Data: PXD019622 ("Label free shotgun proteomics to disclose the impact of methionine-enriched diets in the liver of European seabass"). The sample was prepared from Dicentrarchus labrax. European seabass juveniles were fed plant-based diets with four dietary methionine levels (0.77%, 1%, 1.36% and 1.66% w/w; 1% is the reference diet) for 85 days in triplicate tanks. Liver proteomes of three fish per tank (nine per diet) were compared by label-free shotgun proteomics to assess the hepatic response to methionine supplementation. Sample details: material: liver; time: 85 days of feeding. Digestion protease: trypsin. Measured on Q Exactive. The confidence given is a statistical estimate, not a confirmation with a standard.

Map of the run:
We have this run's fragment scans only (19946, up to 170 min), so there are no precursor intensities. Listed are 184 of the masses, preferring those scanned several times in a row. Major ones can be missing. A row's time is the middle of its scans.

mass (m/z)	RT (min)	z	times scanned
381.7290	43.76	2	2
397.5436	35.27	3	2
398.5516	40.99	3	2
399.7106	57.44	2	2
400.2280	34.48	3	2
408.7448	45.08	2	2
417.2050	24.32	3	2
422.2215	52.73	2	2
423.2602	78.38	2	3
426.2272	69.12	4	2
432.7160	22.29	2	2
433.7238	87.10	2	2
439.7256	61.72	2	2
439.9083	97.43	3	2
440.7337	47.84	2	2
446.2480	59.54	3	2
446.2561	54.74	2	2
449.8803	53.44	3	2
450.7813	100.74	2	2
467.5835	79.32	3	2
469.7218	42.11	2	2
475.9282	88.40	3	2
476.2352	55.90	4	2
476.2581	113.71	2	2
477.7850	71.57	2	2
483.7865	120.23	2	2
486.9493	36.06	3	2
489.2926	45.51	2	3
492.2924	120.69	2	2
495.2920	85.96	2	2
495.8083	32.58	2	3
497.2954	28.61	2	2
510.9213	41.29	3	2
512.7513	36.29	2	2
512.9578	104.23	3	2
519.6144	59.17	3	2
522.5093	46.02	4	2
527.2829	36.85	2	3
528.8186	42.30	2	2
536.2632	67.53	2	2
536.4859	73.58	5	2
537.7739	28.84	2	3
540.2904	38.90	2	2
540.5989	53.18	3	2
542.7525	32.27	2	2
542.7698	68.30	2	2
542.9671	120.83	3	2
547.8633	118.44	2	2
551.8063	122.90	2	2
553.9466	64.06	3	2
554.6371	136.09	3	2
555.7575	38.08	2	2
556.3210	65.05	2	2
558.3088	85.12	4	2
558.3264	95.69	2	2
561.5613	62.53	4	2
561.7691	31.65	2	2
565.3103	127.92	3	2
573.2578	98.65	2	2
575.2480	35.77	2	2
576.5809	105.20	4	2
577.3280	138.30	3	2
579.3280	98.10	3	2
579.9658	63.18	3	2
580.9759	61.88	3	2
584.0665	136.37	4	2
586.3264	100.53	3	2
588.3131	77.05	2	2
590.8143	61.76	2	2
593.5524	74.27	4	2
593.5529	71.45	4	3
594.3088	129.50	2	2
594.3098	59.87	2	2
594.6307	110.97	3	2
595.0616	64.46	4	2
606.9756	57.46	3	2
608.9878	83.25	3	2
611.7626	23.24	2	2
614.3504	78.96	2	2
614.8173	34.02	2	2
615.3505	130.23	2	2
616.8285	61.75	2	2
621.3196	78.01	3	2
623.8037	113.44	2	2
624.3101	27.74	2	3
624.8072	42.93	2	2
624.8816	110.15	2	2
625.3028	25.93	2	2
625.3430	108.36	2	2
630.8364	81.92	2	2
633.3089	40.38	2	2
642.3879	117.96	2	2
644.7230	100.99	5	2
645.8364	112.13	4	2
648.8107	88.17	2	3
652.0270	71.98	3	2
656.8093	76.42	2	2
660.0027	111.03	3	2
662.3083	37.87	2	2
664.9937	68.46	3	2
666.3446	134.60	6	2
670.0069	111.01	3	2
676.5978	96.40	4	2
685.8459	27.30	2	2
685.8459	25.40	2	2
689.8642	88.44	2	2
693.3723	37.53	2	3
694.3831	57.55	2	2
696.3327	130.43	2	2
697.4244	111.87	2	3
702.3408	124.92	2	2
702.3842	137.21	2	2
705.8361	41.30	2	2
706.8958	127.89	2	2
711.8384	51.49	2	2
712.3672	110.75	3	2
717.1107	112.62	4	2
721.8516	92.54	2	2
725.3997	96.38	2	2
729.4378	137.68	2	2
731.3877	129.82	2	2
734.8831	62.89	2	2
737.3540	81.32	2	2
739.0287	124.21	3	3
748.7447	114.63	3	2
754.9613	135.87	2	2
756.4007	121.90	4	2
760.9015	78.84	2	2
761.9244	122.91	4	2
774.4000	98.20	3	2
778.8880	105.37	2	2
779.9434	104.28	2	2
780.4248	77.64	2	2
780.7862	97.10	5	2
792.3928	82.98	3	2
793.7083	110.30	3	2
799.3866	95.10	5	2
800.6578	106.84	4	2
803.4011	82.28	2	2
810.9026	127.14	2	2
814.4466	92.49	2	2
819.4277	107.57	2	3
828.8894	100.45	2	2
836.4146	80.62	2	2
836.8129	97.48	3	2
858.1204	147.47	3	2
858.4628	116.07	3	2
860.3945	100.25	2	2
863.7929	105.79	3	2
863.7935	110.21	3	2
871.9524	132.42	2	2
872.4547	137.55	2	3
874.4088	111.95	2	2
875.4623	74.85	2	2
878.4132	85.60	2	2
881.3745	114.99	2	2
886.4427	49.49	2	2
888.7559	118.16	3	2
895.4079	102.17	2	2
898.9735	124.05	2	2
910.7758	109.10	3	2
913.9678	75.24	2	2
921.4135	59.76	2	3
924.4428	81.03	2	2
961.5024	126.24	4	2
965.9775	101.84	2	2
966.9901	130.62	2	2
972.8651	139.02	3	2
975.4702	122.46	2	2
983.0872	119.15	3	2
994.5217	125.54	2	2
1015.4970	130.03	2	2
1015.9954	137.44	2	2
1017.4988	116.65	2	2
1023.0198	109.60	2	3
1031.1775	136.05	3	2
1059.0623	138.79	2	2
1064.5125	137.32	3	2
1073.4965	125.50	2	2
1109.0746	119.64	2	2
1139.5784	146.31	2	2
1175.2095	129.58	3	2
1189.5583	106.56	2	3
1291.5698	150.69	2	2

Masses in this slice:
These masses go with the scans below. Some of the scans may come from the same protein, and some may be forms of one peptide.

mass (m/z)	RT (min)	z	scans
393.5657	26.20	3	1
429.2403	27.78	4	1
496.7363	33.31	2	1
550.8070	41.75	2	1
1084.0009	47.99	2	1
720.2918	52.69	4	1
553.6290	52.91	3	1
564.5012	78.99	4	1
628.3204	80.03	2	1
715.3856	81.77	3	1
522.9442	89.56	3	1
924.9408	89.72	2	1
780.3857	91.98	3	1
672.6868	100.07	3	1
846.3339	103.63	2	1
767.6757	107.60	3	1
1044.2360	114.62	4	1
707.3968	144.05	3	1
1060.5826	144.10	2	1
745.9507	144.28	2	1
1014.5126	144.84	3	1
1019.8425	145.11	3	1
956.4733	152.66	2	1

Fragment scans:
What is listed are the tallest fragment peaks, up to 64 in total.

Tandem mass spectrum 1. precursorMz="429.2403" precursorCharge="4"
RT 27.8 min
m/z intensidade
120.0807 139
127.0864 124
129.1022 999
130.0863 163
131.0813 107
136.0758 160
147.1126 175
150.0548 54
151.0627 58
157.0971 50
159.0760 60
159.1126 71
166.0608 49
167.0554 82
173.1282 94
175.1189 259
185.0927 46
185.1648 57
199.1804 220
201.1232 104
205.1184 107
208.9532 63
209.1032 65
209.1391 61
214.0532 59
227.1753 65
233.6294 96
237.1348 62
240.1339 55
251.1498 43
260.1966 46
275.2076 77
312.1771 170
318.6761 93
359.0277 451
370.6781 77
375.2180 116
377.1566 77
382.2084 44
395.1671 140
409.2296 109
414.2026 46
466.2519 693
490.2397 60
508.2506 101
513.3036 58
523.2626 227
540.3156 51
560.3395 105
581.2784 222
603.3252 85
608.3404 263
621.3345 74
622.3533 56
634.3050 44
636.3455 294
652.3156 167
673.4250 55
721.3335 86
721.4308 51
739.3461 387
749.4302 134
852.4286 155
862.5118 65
Best candidate: LKEQHILLSADGPHR
ID confidence: confident
Other possibilities: none found
Assignments: 131.08 (int. SA-CO); 159.08 (int. SA); 173.13 (int. LS-CO); 175.12 (y1); 199.18 (int. IL-CO); 201.12 (int. LS); 205.12 (y3^2+); 227.18 (int. IL); 233.63 (y4^2+); 251.15 (int. HI); 312.18 (y2); 318.68 (b5^2+); 375.22 (b6^2+); 377.16 (int. EQH-H2O); 395.17 (int. EQH); 409.23 (y3); 466.25 (y4); 508.25 (int. EQHI); 523.26 (int. KEQH); 581.28 (y5); 634.31 (y6-H2O); 636.35 (b5); 652.32 (y6); 721.33 (y7-H2O); 721.43 (a6); 739.35 (y7); 749.43 (b6); 852.43 (y8); 862.51 (b7)

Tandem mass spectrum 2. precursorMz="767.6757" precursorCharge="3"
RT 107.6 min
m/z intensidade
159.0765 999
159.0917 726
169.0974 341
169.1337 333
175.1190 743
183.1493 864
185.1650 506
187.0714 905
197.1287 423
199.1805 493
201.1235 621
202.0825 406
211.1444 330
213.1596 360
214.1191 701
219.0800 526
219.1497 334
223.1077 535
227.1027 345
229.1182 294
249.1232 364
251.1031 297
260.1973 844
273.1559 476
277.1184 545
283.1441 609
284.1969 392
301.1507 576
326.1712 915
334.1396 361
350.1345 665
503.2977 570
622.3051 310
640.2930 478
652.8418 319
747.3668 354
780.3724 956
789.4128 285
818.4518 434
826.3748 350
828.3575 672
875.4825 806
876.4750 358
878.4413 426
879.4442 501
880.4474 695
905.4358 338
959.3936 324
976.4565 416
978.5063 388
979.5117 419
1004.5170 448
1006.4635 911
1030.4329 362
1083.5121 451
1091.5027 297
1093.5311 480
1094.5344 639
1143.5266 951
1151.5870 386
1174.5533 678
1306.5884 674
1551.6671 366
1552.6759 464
Best candidate: unidentified

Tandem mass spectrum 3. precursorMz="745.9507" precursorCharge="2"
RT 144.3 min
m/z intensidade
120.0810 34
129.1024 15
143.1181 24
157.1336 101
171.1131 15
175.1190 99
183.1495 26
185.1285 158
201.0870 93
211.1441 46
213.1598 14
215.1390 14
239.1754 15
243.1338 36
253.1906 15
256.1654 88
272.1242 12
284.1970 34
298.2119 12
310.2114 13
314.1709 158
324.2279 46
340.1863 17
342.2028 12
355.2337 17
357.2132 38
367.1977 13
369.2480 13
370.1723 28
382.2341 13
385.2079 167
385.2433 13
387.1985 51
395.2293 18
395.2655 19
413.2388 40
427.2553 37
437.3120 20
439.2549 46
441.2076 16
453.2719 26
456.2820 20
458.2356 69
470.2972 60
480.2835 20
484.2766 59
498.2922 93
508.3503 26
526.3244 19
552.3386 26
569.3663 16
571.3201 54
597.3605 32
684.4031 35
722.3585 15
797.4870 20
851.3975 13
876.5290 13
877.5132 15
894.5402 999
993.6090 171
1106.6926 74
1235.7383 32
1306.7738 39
Best candidate: ALAELVPLLLAPDR
ID confidence: confident
Other possibilities: none found
Assignments: 157.13 (a2); 175.12 (y1); 183.15 (int. PL-CO); 185.13 (b2); 201.09 (int. AE); 211.14 (int. PL); 213.16 (int. LV); 215.14 (int. EL-CO); 243.13 (int. EL); 256.17 (b3); 298.21 (int. LLA); 310.21 (int. LVP); 314.17 (int. LAE); 324.23 (int. PLL); 342.20 (int. ELV); 357.21 (a4); 367.20 (b4-H2O); 370.17 (y3-NH3); 385.21 (b4); 387.20 (y3); 395.27 (int. LLAP); 413.24 (int. AELV); 427.26 (int. LAEL); 437.31 (int. PLLL); 439.25 (int. ELVP); 441.21 (y4-NH3); 458.24 (y4); 470.30 (a5); 480.28 (b5-H2O); 498.29 (b5); 508.35 (int. PLLLA); 569.37 (a6); 571.32 (y5); 597.36 (b6); 684.40 (y6); 797.49 (y7); 876.53 (y8-H2O); 877.51 (y8-NH3); 894.54 (y8); 993.61 (y9); 1106.69 (y10); 1235.74 (y11); 1306.77 (y12)

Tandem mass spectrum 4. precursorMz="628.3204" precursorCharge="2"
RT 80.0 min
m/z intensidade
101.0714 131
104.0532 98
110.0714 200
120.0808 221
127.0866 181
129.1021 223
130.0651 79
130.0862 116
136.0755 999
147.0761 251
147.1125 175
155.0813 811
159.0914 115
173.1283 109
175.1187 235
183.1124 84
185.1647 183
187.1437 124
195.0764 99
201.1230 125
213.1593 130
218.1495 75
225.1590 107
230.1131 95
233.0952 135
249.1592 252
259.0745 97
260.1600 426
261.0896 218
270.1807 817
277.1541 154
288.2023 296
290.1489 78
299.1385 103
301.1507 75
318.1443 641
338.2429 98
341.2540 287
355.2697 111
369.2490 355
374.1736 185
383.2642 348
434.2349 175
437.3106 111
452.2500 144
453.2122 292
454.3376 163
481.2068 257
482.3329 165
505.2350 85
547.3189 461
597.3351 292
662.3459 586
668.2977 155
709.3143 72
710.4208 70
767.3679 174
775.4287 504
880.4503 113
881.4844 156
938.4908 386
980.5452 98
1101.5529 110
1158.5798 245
Best candidate: PGYYIDITTGR
ID confidence: confident
Other possibilities: none found
Assignments: 127.09 (a2); 136.08 (immonium Y); 155.08 (b2); 175.12 (y1); 290.15 (a3); 318.14 (b3); 434.23 (y4); 453.21 (a4); 481.21 (b4); 547.32 (y5); 662.35 (y6); 709.31 (b6); 775.43 (y7); 938.49 (y8); 1101.55 (y9); 1158.58 (y10)

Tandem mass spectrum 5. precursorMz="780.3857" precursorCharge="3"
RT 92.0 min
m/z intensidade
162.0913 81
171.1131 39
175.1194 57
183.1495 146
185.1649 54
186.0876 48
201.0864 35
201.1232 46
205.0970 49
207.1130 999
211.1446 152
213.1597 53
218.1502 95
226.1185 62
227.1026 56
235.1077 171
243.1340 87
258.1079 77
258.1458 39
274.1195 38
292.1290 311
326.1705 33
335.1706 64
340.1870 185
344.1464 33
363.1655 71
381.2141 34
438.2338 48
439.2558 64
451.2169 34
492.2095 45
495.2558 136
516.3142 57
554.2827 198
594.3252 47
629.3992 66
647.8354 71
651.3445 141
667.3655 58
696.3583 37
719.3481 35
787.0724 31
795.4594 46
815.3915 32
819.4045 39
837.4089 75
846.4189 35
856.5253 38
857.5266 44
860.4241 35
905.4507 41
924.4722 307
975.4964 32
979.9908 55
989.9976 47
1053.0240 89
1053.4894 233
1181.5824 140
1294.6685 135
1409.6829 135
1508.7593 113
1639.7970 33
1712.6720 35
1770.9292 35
Best candidate: SFGAEPLEVDLKESGEGVGGYAK
ID confidence: confident
Other possibilities: none found
Assignments: 183.15 (int. PL-CO); 201.09 (int. AE); 201.12 (y2-NH3); 205.10 (int. FG); 207.11 (a2); 211.14 (int. PL); 218.15 (y2); 227.10 (int. EP); 235.11 (b2); 243.13 (int. LE); 258.11 (int. GAE); 258.15 (int. KE); 274.12 (b3-H2O); 292.13 (b3); 335.17 (a4); 340.19 (int. EPL); 344.15 (int. EVD); 363.17 (b4); 381.21 (y3); 438.23 (y4); 439.26 (int. PLEV); 492.21 (b5); 495.26 (y5); 554.28 (int. PLEVD); 594.33 (y6); 647.84 (y13^2+); 651.34 (y7); 667.37 (int. PLEVDL); 819.40 (y16^2+); 837.41 (y9); 924.47 (y18^2+); 979.99 (y19-H2O^2+); 1053.02 (y21^2+); 1053.49 (y11); 1181.58 (y12); 1294.67 (y13); 1409.68 (y14); 1508.76 (y15)

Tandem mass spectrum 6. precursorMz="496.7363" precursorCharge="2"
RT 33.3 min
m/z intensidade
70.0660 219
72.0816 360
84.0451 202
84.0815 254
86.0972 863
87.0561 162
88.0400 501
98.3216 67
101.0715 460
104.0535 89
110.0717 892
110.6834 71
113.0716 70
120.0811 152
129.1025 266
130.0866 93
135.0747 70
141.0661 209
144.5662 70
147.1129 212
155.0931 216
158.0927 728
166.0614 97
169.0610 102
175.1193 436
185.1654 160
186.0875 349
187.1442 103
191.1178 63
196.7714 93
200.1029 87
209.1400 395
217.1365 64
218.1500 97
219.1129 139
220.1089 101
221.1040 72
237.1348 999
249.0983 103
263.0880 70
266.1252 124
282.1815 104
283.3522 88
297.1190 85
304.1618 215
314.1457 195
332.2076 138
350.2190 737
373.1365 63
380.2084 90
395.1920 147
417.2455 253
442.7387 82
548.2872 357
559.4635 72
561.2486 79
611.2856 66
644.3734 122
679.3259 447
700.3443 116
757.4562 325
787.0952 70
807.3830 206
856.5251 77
Best candidate: NAQMMIER
ID confidence: confident
Other possibilities: none found
Assignments: 84.05 (immonium E-H2O); 86.10 (immonium L/I); 87.06 (a1); 101.07 (immonium Q); 104.05 (immonium M); 158.09 (a2); 169.06 (b2-NH3); 175.12 (y1); 186.09 (b2); 297.12 (b3-NH3); 304.16 (y2); 314.15 (b3); 395.19 (y6-H2O^2+); 417.25 (y3); 548.29 (y4); 679.33 (y5); 807.38 (y6)

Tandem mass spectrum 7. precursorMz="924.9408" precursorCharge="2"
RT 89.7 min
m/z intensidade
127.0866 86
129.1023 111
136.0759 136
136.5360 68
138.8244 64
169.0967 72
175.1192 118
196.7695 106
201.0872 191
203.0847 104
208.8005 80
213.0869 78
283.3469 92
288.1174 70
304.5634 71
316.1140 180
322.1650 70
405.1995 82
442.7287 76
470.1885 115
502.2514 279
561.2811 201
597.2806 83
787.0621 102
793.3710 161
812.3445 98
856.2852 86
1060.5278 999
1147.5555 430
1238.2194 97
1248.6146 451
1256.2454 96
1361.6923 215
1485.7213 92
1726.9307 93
Best candidate: AEDATLTSPAVTMPTMGR
ID confidence: confident
Other possibilities: none found
Assignments: 169.10 (int. PA); 175.12 (y1); 201.09 (b2); 288.12 (a3); 316.11 (b3); 470.19 (b5-H2O); 561.28 (y5); 793.37 (y7); 1060.53 (y10); 1147.56 (y11); 1248.61 (y12); 1361.69 (y13)

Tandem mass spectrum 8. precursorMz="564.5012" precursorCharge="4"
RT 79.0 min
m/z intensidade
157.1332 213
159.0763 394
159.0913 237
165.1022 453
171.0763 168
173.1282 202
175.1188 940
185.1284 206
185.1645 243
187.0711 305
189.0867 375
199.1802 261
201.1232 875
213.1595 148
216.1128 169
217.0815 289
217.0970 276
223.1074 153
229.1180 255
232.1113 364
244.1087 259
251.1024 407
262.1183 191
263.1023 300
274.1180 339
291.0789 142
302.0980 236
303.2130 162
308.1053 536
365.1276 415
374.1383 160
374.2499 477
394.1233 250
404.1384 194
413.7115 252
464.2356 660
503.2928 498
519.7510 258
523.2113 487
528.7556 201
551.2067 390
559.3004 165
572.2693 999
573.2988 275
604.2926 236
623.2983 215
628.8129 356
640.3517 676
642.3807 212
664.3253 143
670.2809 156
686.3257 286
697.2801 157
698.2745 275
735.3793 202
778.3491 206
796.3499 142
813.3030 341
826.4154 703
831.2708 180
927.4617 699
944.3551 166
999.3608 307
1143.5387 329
Best candidate: FC[Carbamidomethyl]GWFDADLSETGEHEAKR
ID confidence: confident
Other possibilities: none found
Assignments: 159.08 (int. TG); 159.09 (immonium W); 173.13 (int. LS-CO); 175.12 (y1); 187.07 (int. DA); 189.09 (int. SE-CO); 201.12 (int. LS); 216.11 (int. GW-CO); 217.08 (int. SE); 229.12 (int. DL); 244.11 (int. GW); 263.10 (int. FD); 302.10 (int. DAD); 303.21 (y2); 308.11 (b2); 365.13 (b3); 374.25 (y3); 404.14 (int. C[Carbamidomethyl]GW); 413.71 (y7^2+); 464.24 (y8^2+); 503.29 (y4); 519.75 (y9-H2O^2+); 523.21 (a4); 528.76 (y9^2+); 551.21 (b4); 572.27 (y10^2+); 628.81 (y11^2+); 640.35 (y5); 670.28 (a5); 686.33 (y12^2+); 698.27 (b5); 813.30 (b6); 826.42 (y7); 927.46 (y8); 999.36 (b8); 1143.54 (y10)

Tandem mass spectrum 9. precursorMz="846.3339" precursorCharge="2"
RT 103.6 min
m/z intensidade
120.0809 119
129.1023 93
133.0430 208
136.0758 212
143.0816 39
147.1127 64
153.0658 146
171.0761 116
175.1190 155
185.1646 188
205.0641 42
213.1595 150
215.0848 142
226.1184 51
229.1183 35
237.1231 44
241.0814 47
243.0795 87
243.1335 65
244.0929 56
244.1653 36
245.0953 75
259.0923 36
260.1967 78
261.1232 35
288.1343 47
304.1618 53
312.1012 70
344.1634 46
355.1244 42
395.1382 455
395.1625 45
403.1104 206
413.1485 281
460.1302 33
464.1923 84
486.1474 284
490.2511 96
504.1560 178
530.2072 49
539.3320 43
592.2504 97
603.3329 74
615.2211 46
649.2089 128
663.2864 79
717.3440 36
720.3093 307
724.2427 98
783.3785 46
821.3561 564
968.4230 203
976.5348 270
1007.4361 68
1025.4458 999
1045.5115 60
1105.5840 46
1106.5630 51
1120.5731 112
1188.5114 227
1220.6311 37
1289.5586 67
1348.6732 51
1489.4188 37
Best candidate: C[Pyro-carbamidomethyl]VC[Carbamidomethyl]TYGFTGAQC[Carbamidomethyl]ER
ID confidence: leaning
Other possibilities: none found
Assignments: 120.08 (immonium F); 133.04 (immonium C(cam)); 136.08 (immonium Y); 175.12 (y1); 215.08 (a2); 243.08 (b2); 304.16 (y2); 403.11 (b3); 464.19 (y3); 486.15 (b4-H2O); 504.16 (b4); 592.25 (y4); 649.21 (b5-H2O); 663.29 (y5); 720.31 (y6); 724.24 (b6); 821.36 (y7); 968.42 (y8); 1007.44 (y9-H2O); 1025.45 (y9); 1188.51 (y10); 1289.56 (y11)

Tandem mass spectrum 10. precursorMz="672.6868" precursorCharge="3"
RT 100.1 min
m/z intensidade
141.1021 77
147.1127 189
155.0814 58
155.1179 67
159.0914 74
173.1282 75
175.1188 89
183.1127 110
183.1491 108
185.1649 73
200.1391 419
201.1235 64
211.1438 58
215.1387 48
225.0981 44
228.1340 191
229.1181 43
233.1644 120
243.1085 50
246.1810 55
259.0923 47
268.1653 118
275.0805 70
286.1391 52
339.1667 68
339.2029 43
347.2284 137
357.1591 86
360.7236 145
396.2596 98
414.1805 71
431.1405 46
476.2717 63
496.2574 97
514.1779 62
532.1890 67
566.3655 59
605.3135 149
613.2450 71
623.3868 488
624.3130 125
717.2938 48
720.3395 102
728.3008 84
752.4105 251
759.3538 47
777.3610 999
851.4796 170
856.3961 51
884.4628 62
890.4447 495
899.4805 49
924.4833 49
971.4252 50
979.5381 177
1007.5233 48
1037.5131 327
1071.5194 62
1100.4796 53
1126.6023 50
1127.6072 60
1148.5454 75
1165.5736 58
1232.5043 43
Best candidate: NLKPLGPMQFLGDEETVK
ID confidence: confident
Other possibilities: none found
Assignments: 147.11 (y1); 155.08 (int. GP); 173.13 (int. TV-CO); 183.11 (int. TV-H2O); 183.15 (int. PL-CO); 200.14 (a2); 201.12 (int. TV); 211.14 (int. PL); 228.13 (b2); 246.18 (y2); 259.09 (int. EE); 268.17 (int. PLG); 286.14 (int. LGD); 339.20 (b3-NH3); 347.23 (y3); 357.16 (int. PMQ); 360.72 (b7^2+); 396.26 (int. KPLG); 414.18 (int. GPMQ); 431.14 (int. GDEE); 476.27 (y4); 496.26 (int. PLGPM); 566.37 (b5); 605.31 (y5); 623.39 (b6); 624.31 (int. PLGPMQ); 720.34 (y6); 759.35 (y7-H2O); 777.36 (y7); 851.48 (b8); 890.44 (y8); 979.54 (b9); 1037.51 (y9); 1126.60 (b10); 1127.61 (b10 M+1); 1148.55 (y10-NH3); 1165.57 (y10)

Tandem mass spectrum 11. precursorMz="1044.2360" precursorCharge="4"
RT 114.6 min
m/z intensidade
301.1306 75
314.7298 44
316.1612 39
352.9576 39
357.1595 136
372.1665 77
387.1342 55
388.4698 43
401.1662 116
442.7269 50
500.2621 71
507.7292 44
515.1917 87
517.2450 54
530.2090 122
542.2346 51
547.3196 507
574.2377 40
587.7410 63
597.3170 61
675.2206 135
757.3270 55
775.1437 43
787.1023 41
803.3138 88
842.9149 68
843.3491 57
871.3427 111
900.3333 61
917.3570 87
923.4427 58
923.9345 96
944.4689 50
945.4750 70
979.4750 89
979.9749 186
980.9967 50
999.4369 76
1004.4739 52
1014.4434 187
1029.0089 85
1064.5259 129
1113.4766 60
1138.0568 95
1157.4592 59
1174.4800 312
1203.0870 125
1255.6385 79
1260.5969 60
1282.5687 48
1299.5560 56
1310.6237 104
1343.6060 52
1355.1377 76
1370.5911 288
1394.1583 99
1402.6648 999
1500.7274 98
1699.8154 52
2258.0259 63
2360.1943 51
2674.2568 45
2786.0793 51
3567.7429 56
Best candidate: AWNKPC[Carbamidomethyl]EQC[Carbamidomethyl]PVPSTDEFAVLC[Carbamidomethyl]GSERPGYYIDITTGR
ID confidence: fairly confident
Other possibilities: none found
Assignments: 301.13 (int. WN); 316.16 (y3-NH3); 357.16 (int. C[Carbamidomethyl]PV); 372.17 (b3); 387.13 (int. PC[Carbamidomethyl]E); 401.17 (int. PSTD); 500.26 (b4); 507.73 (b8^2+); 515.19 (int. PC[Carbamidomethyl]EQ); 530.21 (int. PSTDE); 547.32 (y5); 587.74 (b9^2+); 597.32 (b5); 675.22 (int. PC[Carbamidomethyl]EQC[Carbamidomethyl]); 842.91 (y15^2+); 979.48 (y17^2+); 979.97 (y17^2+ M+1); 1014.44 (b8); 1029.01 (y18^2+); 1064.53 (y19^2+); 1138.06 (y20^2+); 1157.46 (b9-NH3); 1174.48 (b9); 1255.64 (y11); 1310.62 (y23^2+); 1370.59 (b11); 1394.16 (y25-NH3^2+); 1402.66 (y25^2+); 1500.73 (y27^2+)

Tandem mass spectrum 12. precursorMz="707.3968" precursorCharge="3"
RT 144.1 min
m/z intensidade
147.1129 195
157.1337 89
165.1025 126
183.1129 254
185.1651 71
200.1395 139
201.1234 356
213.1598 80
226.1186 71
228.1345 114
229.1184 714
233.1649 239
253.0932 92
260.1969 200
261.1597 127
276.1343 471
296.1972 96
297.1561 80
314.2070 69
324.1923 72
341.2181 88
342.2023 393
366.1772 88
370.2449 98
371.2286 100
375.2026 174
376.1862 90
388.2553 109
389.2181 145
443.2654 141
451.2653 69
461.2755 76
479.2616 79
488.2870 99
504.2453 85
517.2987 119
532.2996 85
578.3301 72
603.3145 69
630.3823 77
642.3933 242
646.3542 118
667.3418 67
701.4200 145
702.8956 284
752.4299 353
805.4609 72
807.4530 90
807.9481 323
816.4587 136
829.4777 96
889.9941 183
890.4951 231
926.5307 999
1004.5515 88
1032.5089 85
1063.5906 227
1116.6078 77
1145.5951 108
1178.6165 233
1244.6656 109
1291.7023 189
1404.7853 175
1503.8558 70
Best candidate: LDLFQVLLDHPQALEQLK
ID confidence: confident
Other possibilities: none found
Assignments: 147.11 (y1); 185.17 (int. VL-CO); 200.14 (int. QV-CO); 201.12 (a2); 213.16 (int. VL); 226.12 (int. PQ); 228.13 (int. QV); 229.12 (b2); 233.16 (int. LF-CO); 253.09 (int. DH); 260.20 (y2); 261.16 (int. LF); 276.13 (int. FQ); 297.16 (int. PQA); 314.21 (a3); 324.19 (b3-H2O); 341.22 (int. QVL); 342.20 (b3); 366.18 (int. LDH); 370.24 (y3-H2O); 371.23 (y3-NH3); 375.20 (int. FQV); 376.19 (int. DLF); 388.26 (y3); 389.22 (int. LFQ); 479.26 (int. LLDH); 488.29 (int. LFQV); 504.25 (int. DLFQ); 517.30 (y4); 532.30 (y9^2+); 630.38 (y5); 646.35 (b11^2+); 667.34 (int. PQALEQ); 701.42 (y6); 702.90 (y12^2+); 752.43 (y13^2+); 807.45 (y14-H2O^2+); 807.95 (y14-NH3^2+); 816.46 (y14^2+); 829.48 (b7); 889.99 (y15^2+); 890.50 (y15^2+ M+1); 926.53 (y8); 1063.59 (y9); 1178.62 (y10); 1291.70 (b11); 1404.79 (y12); 1503.86 (y13)

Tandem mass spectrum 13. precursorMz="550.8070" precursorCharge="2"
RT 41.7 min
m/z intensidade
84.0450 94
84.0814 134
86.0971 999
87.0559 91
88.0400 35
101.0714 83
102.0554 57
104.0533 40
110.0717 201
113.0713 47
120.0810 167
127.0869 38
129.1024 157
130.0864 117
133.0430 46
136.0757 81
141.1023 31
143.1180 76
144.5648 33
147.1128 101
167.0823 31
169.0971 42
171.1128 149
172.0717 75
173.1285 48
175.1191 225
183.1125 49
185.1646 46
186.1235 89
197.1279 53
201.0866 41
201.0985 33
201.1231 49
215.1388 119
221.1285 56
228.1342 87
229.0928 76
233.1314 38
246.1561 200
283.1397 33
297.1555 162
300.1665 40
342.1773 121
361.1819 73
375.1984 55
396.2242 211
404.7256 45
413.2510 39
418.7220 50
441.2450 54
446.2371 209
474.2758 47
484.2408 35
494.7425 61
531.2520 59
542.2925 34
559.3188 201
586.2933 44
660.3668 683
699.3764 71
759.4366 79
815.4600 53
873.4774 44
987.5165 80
Best candidate: LGGNVTLAEAR
ID confidence: confident
Other possibilities: none found
Assignments: 84.05 (immonium E-H2O); 86.10 (immonium L/I); 87.06 (immonium N); 102.06 (immonium E); 143.12 (a2); 171.11 (b2); 172.07 (int. GN); 173.13 (int. VT-CO); 175.12 (y1); 183.11 (int. VT-H2O); 197.13 (int. TL-H2O); 201.09 (int. AE); 201.12 (int. VT); 215.14 (int. TL); 228.13 (b3); 229.09 (int. GGN); 246.16 (y2); 342.18 (b4); 375.20 (y3); 413.25 (a5); 441.25 (b5); 446.24 (y4); 542.29 (b6); 559.32 (y5); 660.37 (y6); 759.44 (y7); 873.48 (y8); 987.52 (y10)

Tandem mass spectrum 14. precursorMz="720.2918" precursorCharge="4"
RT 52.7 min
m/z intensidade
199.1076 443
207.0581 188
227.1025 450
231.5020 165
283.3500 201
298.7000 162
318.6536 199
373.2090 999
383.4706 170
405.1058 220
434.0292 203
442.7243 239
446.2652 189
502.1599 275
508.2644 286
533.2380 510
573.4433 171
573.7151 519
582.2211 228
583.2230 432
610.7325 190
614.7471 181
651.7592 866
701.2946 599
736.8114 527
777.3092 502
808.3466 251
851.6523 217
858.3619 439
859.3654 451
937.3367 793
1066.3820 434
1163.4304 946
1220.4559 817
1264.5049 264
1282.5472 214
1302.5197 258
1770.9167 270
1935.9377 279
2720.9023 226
Best candidate: HRVDAC[Carbamidomethyl]C[Carbamidomethyl]C[Carbamidomethyl]SVGVAWGPEC[Carbamidomethyl]DEC[Carbamidomethyl]PEK
ID confidence: confident
Other possibilities: none found
Assignments: 199.11 (int. PE-CO); 227.10 (int. PE); 373.21 (y3); 405.11 (int. EC[Carbamidomethyl]D); 502.16 (int. PEC[Carbamidomethyl]D); 508.26 (b4); 533.24 (y4); 573.72 (b9^2+); 582.22 (y9^2+); 610.73 (y10^2+); 651.76 (b11^2+); 701.29 (b12^2+); 736.81 (b13^2+); 777.31 (y6); 858.36 (b15^2+); 937.34 (y7); 1066.38 (y8); 1163.43 (y9); 1220.46 (y10); 1302.52 (b11)

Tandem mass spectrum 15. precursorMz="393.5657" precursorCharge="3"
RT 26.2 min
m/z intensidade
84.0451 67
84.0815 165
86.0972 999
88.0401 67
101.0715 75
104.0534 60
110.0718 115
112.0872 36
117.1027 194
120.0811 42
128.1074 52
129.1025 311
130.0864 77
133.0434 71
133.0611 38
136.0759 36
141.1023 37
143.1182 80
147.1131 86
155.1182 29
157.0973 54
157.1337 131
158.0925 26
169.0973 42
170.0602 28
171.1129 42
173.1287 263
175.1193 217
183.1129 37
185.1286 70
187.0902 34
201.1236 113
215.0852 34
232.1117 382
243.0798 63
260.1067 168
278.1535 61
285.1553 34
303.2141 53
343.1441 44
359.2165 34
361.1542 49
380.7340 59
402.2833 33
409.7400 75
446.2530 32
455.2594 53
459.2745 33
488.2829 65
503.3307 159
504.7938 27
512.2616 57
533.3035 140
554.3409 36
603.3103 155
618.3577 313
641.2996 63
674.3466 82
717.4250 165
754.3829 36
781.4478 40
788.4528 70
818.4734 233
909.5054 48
Best candidate: LGVQLRPHMK
ID confidence: confident
Other possibilities: none found
Assignments: 84.05 (immonium Q-NH3); 84.08 (immonium K-NH3); 86.10 (immonium L/I); 101.07 (immonium Q); 104.05 (immonium M); 110.07 (immonium H); 112.09 (immonium R-NH3); 129.10 (y1-H2O); 130.09 (y1-NH3); 143.12 (a2); 147.11 (y1); 171.11 (b2); 278.15 (y2); 285.16 (int. GVQ); 455.26 (y7^2+); 504.79 (y8^2+); 512.26 (y4); 533.30 (y9^2+); 781.45 (y6); 909.51 (y7)

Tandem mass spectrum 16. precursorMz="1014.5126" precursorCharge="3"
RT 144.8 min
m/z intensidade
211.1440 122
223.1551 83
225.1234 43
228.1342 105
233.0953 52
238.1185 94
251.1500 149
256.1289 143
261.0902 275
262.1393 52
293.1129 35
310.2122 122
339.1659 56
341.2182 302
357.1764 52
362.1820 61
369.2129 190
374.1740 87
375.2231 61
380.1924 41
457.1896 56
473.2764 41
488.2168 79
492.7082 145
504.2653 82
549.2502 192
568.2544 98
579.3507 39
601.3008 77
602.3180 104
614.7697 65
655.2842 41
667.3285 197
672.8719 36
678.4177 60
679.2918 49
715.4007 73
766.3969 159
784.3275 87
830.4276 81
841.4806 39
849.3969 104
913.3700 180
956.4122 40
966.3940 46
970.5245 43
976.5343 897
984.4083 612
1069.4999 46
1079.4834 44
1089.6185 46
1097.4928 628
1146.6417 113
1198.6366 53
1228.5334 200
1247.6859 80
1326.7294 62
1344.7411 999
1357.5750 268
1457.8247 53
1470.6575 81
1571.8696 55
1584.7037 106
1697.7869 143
Best candidate: HLEGMSEEAIMELNLPTGIPIVYELDK
ID confidence: confident
Other possibilities: none found
Assignments: 211.14 (int. LP); 223.16 (a2); 228.13 (int. LN); 233.10 (int. ME-CO); 238.12 (int. PTG-H2O); 251.15 (b2); 256.13 (int. PTG); 261.09 (int. ME); 262.14 (y2); 293.11 (int. YE); 310.21 (int. PIV); 339.17 (int. ELN-H2O); 341.22 (int. LNL); 357.18 (int. ELN); 362.18 (b3-H2O); 369.21 (int. LPTG); 374.17 (int. IME); 375.22 (y3); 380.19 (b3); 457.19 (b8^2+); 473.28 (int. PIVY); 488.22 (int. MELN); 492.71 (b9^2+); 504.27 (y4); 549.25 (b10^2+); 568.25 (b5); 579.35 (int. PTGIPI); 602.32 (int. PIVYE); 614.77 (b11^2+); 655.28 (b6); 667.33 (y5); 672.87 (y12^2+); 679.29 (b12^2+); 715.40 (int. PIVYEL); 766.40 (y6); 784.33 (b7); 849.40 (b15^2+); 913.37 (b8); 956.41 (a9); 966.39 (b9-H2O); 976.53 (y8); 984.41 (b9); 1069.50 (a10); 1079.48 (b10-H2O); 1089.62 (y9); 1097.49 (b10); 1146.64 (y10); 1228.53 (b11); 1247.69 (y11); 1326.73 (y12-H2O); 1344.74 (y12); 1357.58 (b12); 1457.82 (y13); 1470.66 (b13); 1571.87 (y14); 1584.70 (b14); 1697.79 (b15)

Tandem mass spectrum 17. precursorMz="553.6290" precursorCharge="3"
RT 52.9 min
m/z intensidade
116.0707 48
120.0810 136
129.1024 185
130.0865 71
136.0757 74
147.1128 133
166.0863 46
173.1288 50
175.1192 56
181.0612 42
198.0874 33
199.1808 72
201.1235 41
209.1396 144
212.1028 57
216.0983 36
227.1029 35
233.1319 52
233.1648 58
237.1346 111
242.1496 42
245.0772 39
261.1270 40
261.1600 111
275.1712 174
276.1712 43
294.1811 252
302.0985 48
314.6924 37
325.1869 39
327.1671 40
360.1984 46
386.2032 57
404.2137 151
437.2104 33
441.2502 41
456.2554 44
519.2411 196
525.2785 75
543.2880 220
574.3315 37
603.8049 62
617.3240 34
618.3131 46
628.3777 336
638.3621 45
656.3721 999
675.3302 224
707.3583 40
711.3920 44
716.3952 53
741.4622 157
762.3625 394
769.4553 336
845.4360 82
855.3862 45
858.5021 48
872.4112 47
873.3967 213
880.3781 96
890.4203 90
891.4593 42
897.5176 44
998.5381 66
Best candidate: ARVESLIQSGVDEGAK
ID confidence: confident
Other possibilities: none found
Assignments: 129.10 (y1-H2O); 130.09 (y1-NH3); 147.11 (y1); 198.09 (int. QS-H2O); 201.12 (y2-NH3); 216.10 (int. QS); 242.15 (int. IQ); 245.08 (int. DE); 275.17 (y3); 302.10 (int. DEG); 386.20 (y4-H2O); 404.21 (y4); 456.26 (b4); 519.24 (y5); 525.28 (b5-H2O); 543.29 (b5); 618.31 (y6); 628.38 (a6); 638.36 (b6-H2O); 656.37 (b6); 675.33 (y7); 707.36 (y14-H2O^2+); 741.46 (a7); 762.36 (y8); 769.46 (b7); 872.41 (y9-H2O); 873.40 (y9-NH3); 890.42 (y9); 897.52 (b8)

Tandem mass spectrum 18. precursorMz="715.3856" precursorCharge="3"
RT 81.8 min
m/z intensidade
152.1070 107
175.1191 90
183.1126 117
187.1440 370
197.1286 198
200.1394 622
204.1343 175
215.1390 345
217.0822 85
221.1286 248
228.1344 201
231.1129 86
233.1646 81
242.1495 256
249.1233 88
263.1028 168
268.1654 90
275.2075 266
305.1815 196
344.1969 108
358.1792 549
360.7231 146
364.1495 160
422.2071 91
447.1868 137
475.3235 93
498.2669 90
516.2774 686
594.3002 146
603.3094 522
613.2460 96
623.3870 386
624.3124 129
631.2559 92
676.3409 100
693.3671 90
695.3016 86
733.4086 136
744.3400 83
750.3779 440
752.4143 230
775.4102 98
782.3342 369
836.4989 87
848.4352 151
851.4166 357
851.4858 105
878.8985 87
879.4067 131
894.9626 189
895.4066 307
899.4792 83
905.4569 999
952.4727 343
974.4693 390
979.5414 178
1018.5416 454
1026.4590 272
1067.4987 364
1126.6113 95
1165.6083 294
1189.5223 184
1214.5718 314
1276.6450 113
Relative to scan 10, the neutral mass is about 128.10 Da heavier. Shared peaks include that scan's b2, b6, b7^2+, b8, b9 and b10. Moved by the same mass: scan 10's y1 to 275.21 (y2 here), y3 to 475.32 (y4 here), y5 to 733.41 (y6 here), y6 to 848.44 (y7 here), y7 to 905.46 (y8 here).
Best candidate: NLKPLGPMQFLGDEETVKK
ID confidence: confident
Other possibilities: none found
Assignments: 200.14 (a2); 228.13 (b2); 268.17 (int. PLG); 275.21 (y2); 360.72 (b7^2+); 475.32 (y4); 623.39 (b6); 624.31 (int. PLGPMQ); 733.41 (y6); 848.44 (y7); 851.49 (b8); 894.96 (y16^2+); 905.46 (y8); 979.54 (b9); 1018.54 (y9); 1126.61 (b10); 1165.61 (y10); 1276.65 (y11-NH3)
Likely co-fragmented peptide: LTFDTTFSPNTGK/2 at m/z 714.85, with 204.13 (y2); 215.14 (b2); 305.18 (y3); 516.28 (y5); 603.31 (y6); 750.38 (y7); 952.47 (y9); 1067.50 (y10); 1214.57 (y11)

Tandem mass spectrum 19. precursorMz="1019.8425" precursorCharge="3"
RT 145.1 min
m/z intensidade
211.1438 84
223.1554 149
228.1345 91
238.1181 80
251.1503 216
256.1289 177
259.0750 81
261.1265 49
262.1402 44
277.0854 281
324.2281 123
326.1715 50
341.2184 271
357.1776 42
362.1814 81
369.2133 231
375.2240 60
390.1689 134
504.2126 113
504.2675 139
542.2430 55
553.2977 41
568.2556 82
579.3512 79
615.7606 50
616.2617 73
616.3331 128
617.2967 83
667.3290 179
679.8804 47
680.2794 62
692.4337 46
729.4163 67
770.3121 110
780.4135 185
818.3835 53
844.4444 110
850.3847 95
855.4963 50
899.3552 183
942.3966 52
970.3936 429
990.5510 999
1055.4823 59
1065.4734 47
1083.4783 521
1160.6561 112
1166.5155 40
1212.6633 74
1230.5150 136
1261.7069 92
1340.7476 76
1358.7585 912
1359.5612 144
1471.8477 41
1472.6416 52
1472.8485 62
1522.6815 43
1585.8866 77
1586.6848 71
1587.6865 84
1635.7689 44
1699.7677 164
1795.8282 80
Relative to scan 16, the neutral mass is about 15.99 Da heavier. Recurring here: scan 16's b2, b5, y2, y3, y4 and y5.
Best candidate: HLEGMSEEAIM[Oxidation]ELNLPTGIPIVYELDK
ID confidence: fairly confident
Other possibilities: none found
Assignments: 223.16 (a2); 251.15 (b2); 262.14 (y2); 362.18 (b3-H2O); 375.22 (y3); 504.27 (y4); 568.26 (b5); 667.33 (y5); 729.42 (y13^2+)

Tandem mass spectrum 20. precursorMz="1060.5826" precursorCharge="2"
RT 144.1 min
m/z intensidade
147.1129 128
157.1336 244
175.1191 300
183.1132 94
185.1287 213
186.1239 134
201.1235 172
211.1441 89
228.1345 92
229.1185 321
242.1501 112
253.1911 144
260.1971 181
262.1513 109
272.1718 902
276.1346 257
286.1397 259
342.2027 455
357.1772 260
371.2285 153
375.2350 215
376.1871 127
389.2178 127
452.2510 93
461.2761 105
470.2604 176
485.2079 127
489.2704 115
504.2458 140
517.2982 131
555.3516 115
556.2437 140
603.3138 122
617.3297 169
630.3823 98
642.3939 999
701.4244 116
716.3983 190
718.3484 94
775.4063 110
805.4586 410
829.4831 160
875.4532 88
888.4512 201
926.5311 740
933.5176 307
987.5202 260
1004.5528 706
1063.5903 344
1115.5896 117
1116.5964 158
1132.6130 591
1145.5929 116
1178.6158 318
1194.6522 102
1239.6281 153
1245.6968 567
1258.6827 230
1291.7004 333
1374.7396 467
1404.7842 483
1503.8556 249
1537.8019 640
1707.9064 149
Same neutral mass as scan 12, in a different charge state and at about the same time. Shared peaks include scan 12's y4, y5, y6, y8, y9, y10, y12 and y13.
Best candidate: LDLFQVLLDHPQALEQLK
ID confidence: fairly confident
Other possibilities: none found
Assignments: 147.11 (y1); 201.12 (a2); 229.12 (b2); 260.20 (y2); 342.20 (b3); 371.23 (y3-NH3); 376.19 (int. DLF); 389.22 (int. LFQ); 461.28 (a4); 489.27 (b4); 504.25 (int. DLFQ); 517.30 (y4); 617.33 (b5); 630.38 (y5); 701.42 (y6); 716.40 (b6); 829.48 (b7); 926.53 (y8); 1063.59 (y9); 1178.62 (y10); 1194.65 (b10); 1291.70 (b11); 1404.78 (y12); 1503.86 (y13)
Likely co-fragmented peptide: ALLNGLYELQAQYPGILSR/2 at m/z 1060.08, with 175.12 (y1); 185.13 (b2); 262.15 (y2); 375.24 (y3); 642.39 (y6); 805.46 (y7); 933.52 (y8); 1004.55 (y9); 1132.61 (y10); 1245.70 (y11); 1374.74 (y12); 1537.80 (y13); 1707.91 (y15)

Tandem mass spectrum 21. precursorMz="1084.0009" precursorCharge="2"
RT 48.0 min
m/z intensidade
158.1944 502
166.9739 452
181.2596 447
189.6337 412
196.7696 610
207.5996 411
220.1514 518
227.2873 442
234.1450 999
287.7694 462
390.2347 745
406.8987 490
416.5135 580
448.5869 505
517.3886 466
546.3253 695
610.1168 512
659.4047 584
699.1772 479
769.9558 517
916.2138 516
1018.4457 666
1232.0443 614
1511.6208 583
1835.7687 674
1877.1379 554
Best candidate: SRGDASESLDC[Carbamidomethyl]SNEIGVGVSK
ID confidence: fairly confident
Other possibilities: none found
Assignments: 234.15 (y2); 390.23 (y4); 546.33 (y6); 659.40 (y7); 1018.45 (b10)

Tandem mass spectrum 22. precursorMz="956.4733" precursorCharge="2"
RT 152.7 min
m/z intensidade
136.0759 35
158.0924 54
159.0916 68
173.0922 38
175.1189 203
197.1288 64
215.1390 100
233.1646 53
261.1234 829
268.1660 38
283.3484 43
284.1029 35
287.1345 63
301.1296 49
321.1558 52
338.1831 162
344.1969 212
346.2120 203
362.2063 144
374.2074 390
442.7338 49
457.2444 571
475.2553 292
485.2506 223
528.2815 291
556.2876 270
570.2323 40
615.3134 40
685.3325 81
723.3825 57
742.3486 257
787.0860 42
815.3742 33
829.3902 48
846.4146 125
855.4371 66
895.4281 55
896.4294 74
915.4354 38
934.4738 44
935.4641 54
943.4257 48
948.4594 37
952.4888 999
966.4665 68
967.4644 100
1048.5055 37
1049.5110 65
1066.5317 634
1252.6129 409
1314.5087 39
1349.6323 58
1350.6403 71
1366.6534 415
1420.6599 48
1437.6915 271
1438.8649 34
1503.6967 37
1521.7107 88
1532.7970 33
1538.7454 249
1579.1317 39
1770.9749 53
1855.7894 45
Best candidate: [Acetyl]-AFITANWNPLGEAFYR
ID confidence: confident
Other possibilities: none found
Assignments: 136.08 (immonium Y); 158.09 (y1-NH3); 159.09 (immonium W); 173.09 (int. TA); 175.12 (y1); 197.13 (int. IT-H2O); 215.14 (int. IT); 261.12 (b2); 268.17 (int. PLG); 287.13 (int. TAN); 301.13 (int. NW); 321.16 (y2-NH3); 338.18 (y2); 344.20 (int. FIT-H2O); 346.21 (a3); 362.21 (int. FIT); 374.21 (b3); 457.24 (b4-H2O); 475.26 (b4); 485.25 (y3); 528.28 (b5-H2O); 556.29 (y4); 615.31 (int. PLGEAF); 685.33 (y5); 742.35 (y6); 829.39 (b7-NH3); 846.41 (b7); 855.44 (y7); 934.47 (y8-H2O); 935.46 (y8-NH3); 943.43 (b8-NH3); 952.49 (y8); 1049.51 (y9-NH3); 1066.53 (y9); 1252.61 (y10); 1349.63 (y11-NH3); 1350.64 (y11-NH3 M+1); 1366.65 (y11); 1420.66 (y12-NH3); 1437.69 (y12); 1521.71 (y13-NH3); 1538.75 (y13)

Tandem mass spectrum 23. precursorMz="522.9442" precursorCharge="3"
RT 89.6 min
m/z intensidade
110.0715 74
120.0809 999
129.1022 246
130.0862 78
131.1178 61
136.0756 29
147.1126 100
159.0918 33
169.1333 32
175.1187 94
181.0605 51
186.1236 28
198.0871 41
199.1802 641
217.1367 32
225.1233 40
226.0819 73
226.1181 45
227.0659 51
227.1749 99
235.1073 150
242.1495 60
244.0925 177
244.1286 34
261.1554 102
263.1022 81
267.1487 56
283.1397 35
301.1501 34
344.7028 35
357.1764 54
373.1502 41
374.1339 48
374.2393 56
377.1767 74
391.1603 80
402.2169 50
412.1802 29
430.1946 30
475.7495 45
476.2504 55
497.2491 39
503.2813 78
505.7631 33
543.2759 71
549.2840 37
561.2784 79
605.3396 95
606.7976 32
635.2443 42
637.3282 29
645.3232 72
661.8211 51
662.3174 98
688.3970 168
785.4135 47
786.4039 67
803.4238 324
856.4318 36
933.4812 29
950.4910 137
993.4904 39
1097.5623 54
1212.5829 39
Best candidate: not identified

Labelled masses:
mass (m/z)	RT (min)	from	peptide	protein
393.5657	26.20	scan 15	LGVQLRPHMK	D-serine dehydratase-like domain-containing protein (A0A8C4NYK0)
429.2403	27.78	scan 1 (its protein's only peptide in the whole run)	LKEQHILLSADGPHR	Ethanolamine-phosphate phospho-lyase (A0A8C4I5X6) (rests on one peptide)
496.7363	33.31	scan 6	NAQMMIER	D-serine dehydratase-like domain-containing protein (A0A8C4NYK0)
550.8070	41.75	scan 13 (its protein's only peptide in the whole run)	LGGNVTLAEAR	epsti1 (rests on one peptide)
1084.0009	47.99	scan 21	SRGDASESLDC[Carbamidomethyl]SNEIGVGVSK	fbn1
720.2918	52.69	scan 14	HRVDAC[Carbamidomethyl]C[Carbamidomethyl]C[Carbamidomethyl]SVGVAWGPEC[Carbamidomethyl]DEC[Carbamidomethyl]PEK	fbn1
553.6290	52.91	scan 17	ARVESLIQSGVDEGAK	a variant or close relative of Methylmalonate-semialdehyde/malonate-semialdehyde dehydrogenase [acylating], mitochondrial (A0A8C4EXU7)
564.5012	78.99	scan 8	FC[Carbamidomethyl]GWFDADLSETGEHEAKR	pgam1b
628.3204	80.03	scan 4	PGYYIDITTGR	fbn1
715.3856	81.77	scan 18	NLKPLGPMQFLGDEETVKK	pgam1b
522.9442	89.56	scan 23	unknown	-
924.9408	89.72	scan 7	AEDATLTSPAVTMPTMGR	a variant or close relative of Methylmalonate-semialdehyde/malonate-semialdehyde dehydrogenase [acylating], mitochondrial (A0A8C4EXU7)
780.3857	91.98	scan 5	SFGAEPLEVDLKESGEGVGGYAK	NAD(P) transhydrogenase, mitochondrial (A0A8C4EZ45)
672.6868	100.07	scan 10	NLKPLGPMQFLGDEETVK	pgam1b
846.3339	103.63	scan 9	C[Pyro-carbamidomethyl]VC[Carbamidomethyl]TYGFTGAQC[Carbamidomethyl]ER (uncertain)	fbn1, if the peptide is right
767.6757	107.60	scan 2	unknown	-
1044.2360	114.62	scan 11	AWNKPC[Carbamidomethyl]EQC[Carbamidomethyl]PVPSTDEFAVLC[Carbamidomethyl]GSERPGYYIDITTGR	fbn1
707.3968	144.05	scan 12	LDLFQVLLDHPQALEQLK	D-serine dehydratase-like domain-containing protein (A0A8C4NYK0)
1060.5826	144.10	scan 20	LDLFQVLLDHPQALEQLK	D-serine dehydratase-like domain-containing protein (A0A8C4NYK0)
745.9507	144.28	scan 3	ALAELVPLLLAPDR	atl2
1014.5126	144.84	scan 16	HLEGMSEEAIMELNLPTGIPIVYELDK	pgam1b
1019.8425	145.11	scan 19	HLEGMSEEAIM[Oxidation]ELNLPTGIPIVYELDK	pgam1b
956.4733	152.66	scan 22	[Acetyl]-AFITANWNPLGEAFYR	vps16

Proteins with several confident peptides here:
- Scans 4, 11, 14 and 21: 4 peptides of Fibrillin-1 (fbn1, A0A8P4KN02). These scans cover residues 1013-1036, 1578-1598 and 1767-1802 of its 2914 residues. Scan 9 may belong here too.
- Scans 6, 12, 15 and 20: 3 peptides of D-serine dehydratase-like domain-containing protein (A0A8C4NYK0). These scans cover residues 26-33, 37-46 and 105-122 of its 342 residues.
- Scans 7 and 17: 2 peptides of Methylmalonate-semialdehyde/malonate-semialdehyde dehydrogenase [acylating], mitochondrial (A0A8C4EXU7) or of its close relatives.
- Scans 8, 10, 16, 18 and 19: 4 peptides of Phosphoglycerate mutase (pgam1b, A0A8C4NP48). These scans cover residues 22-40 and 196-241 of its 254 residues.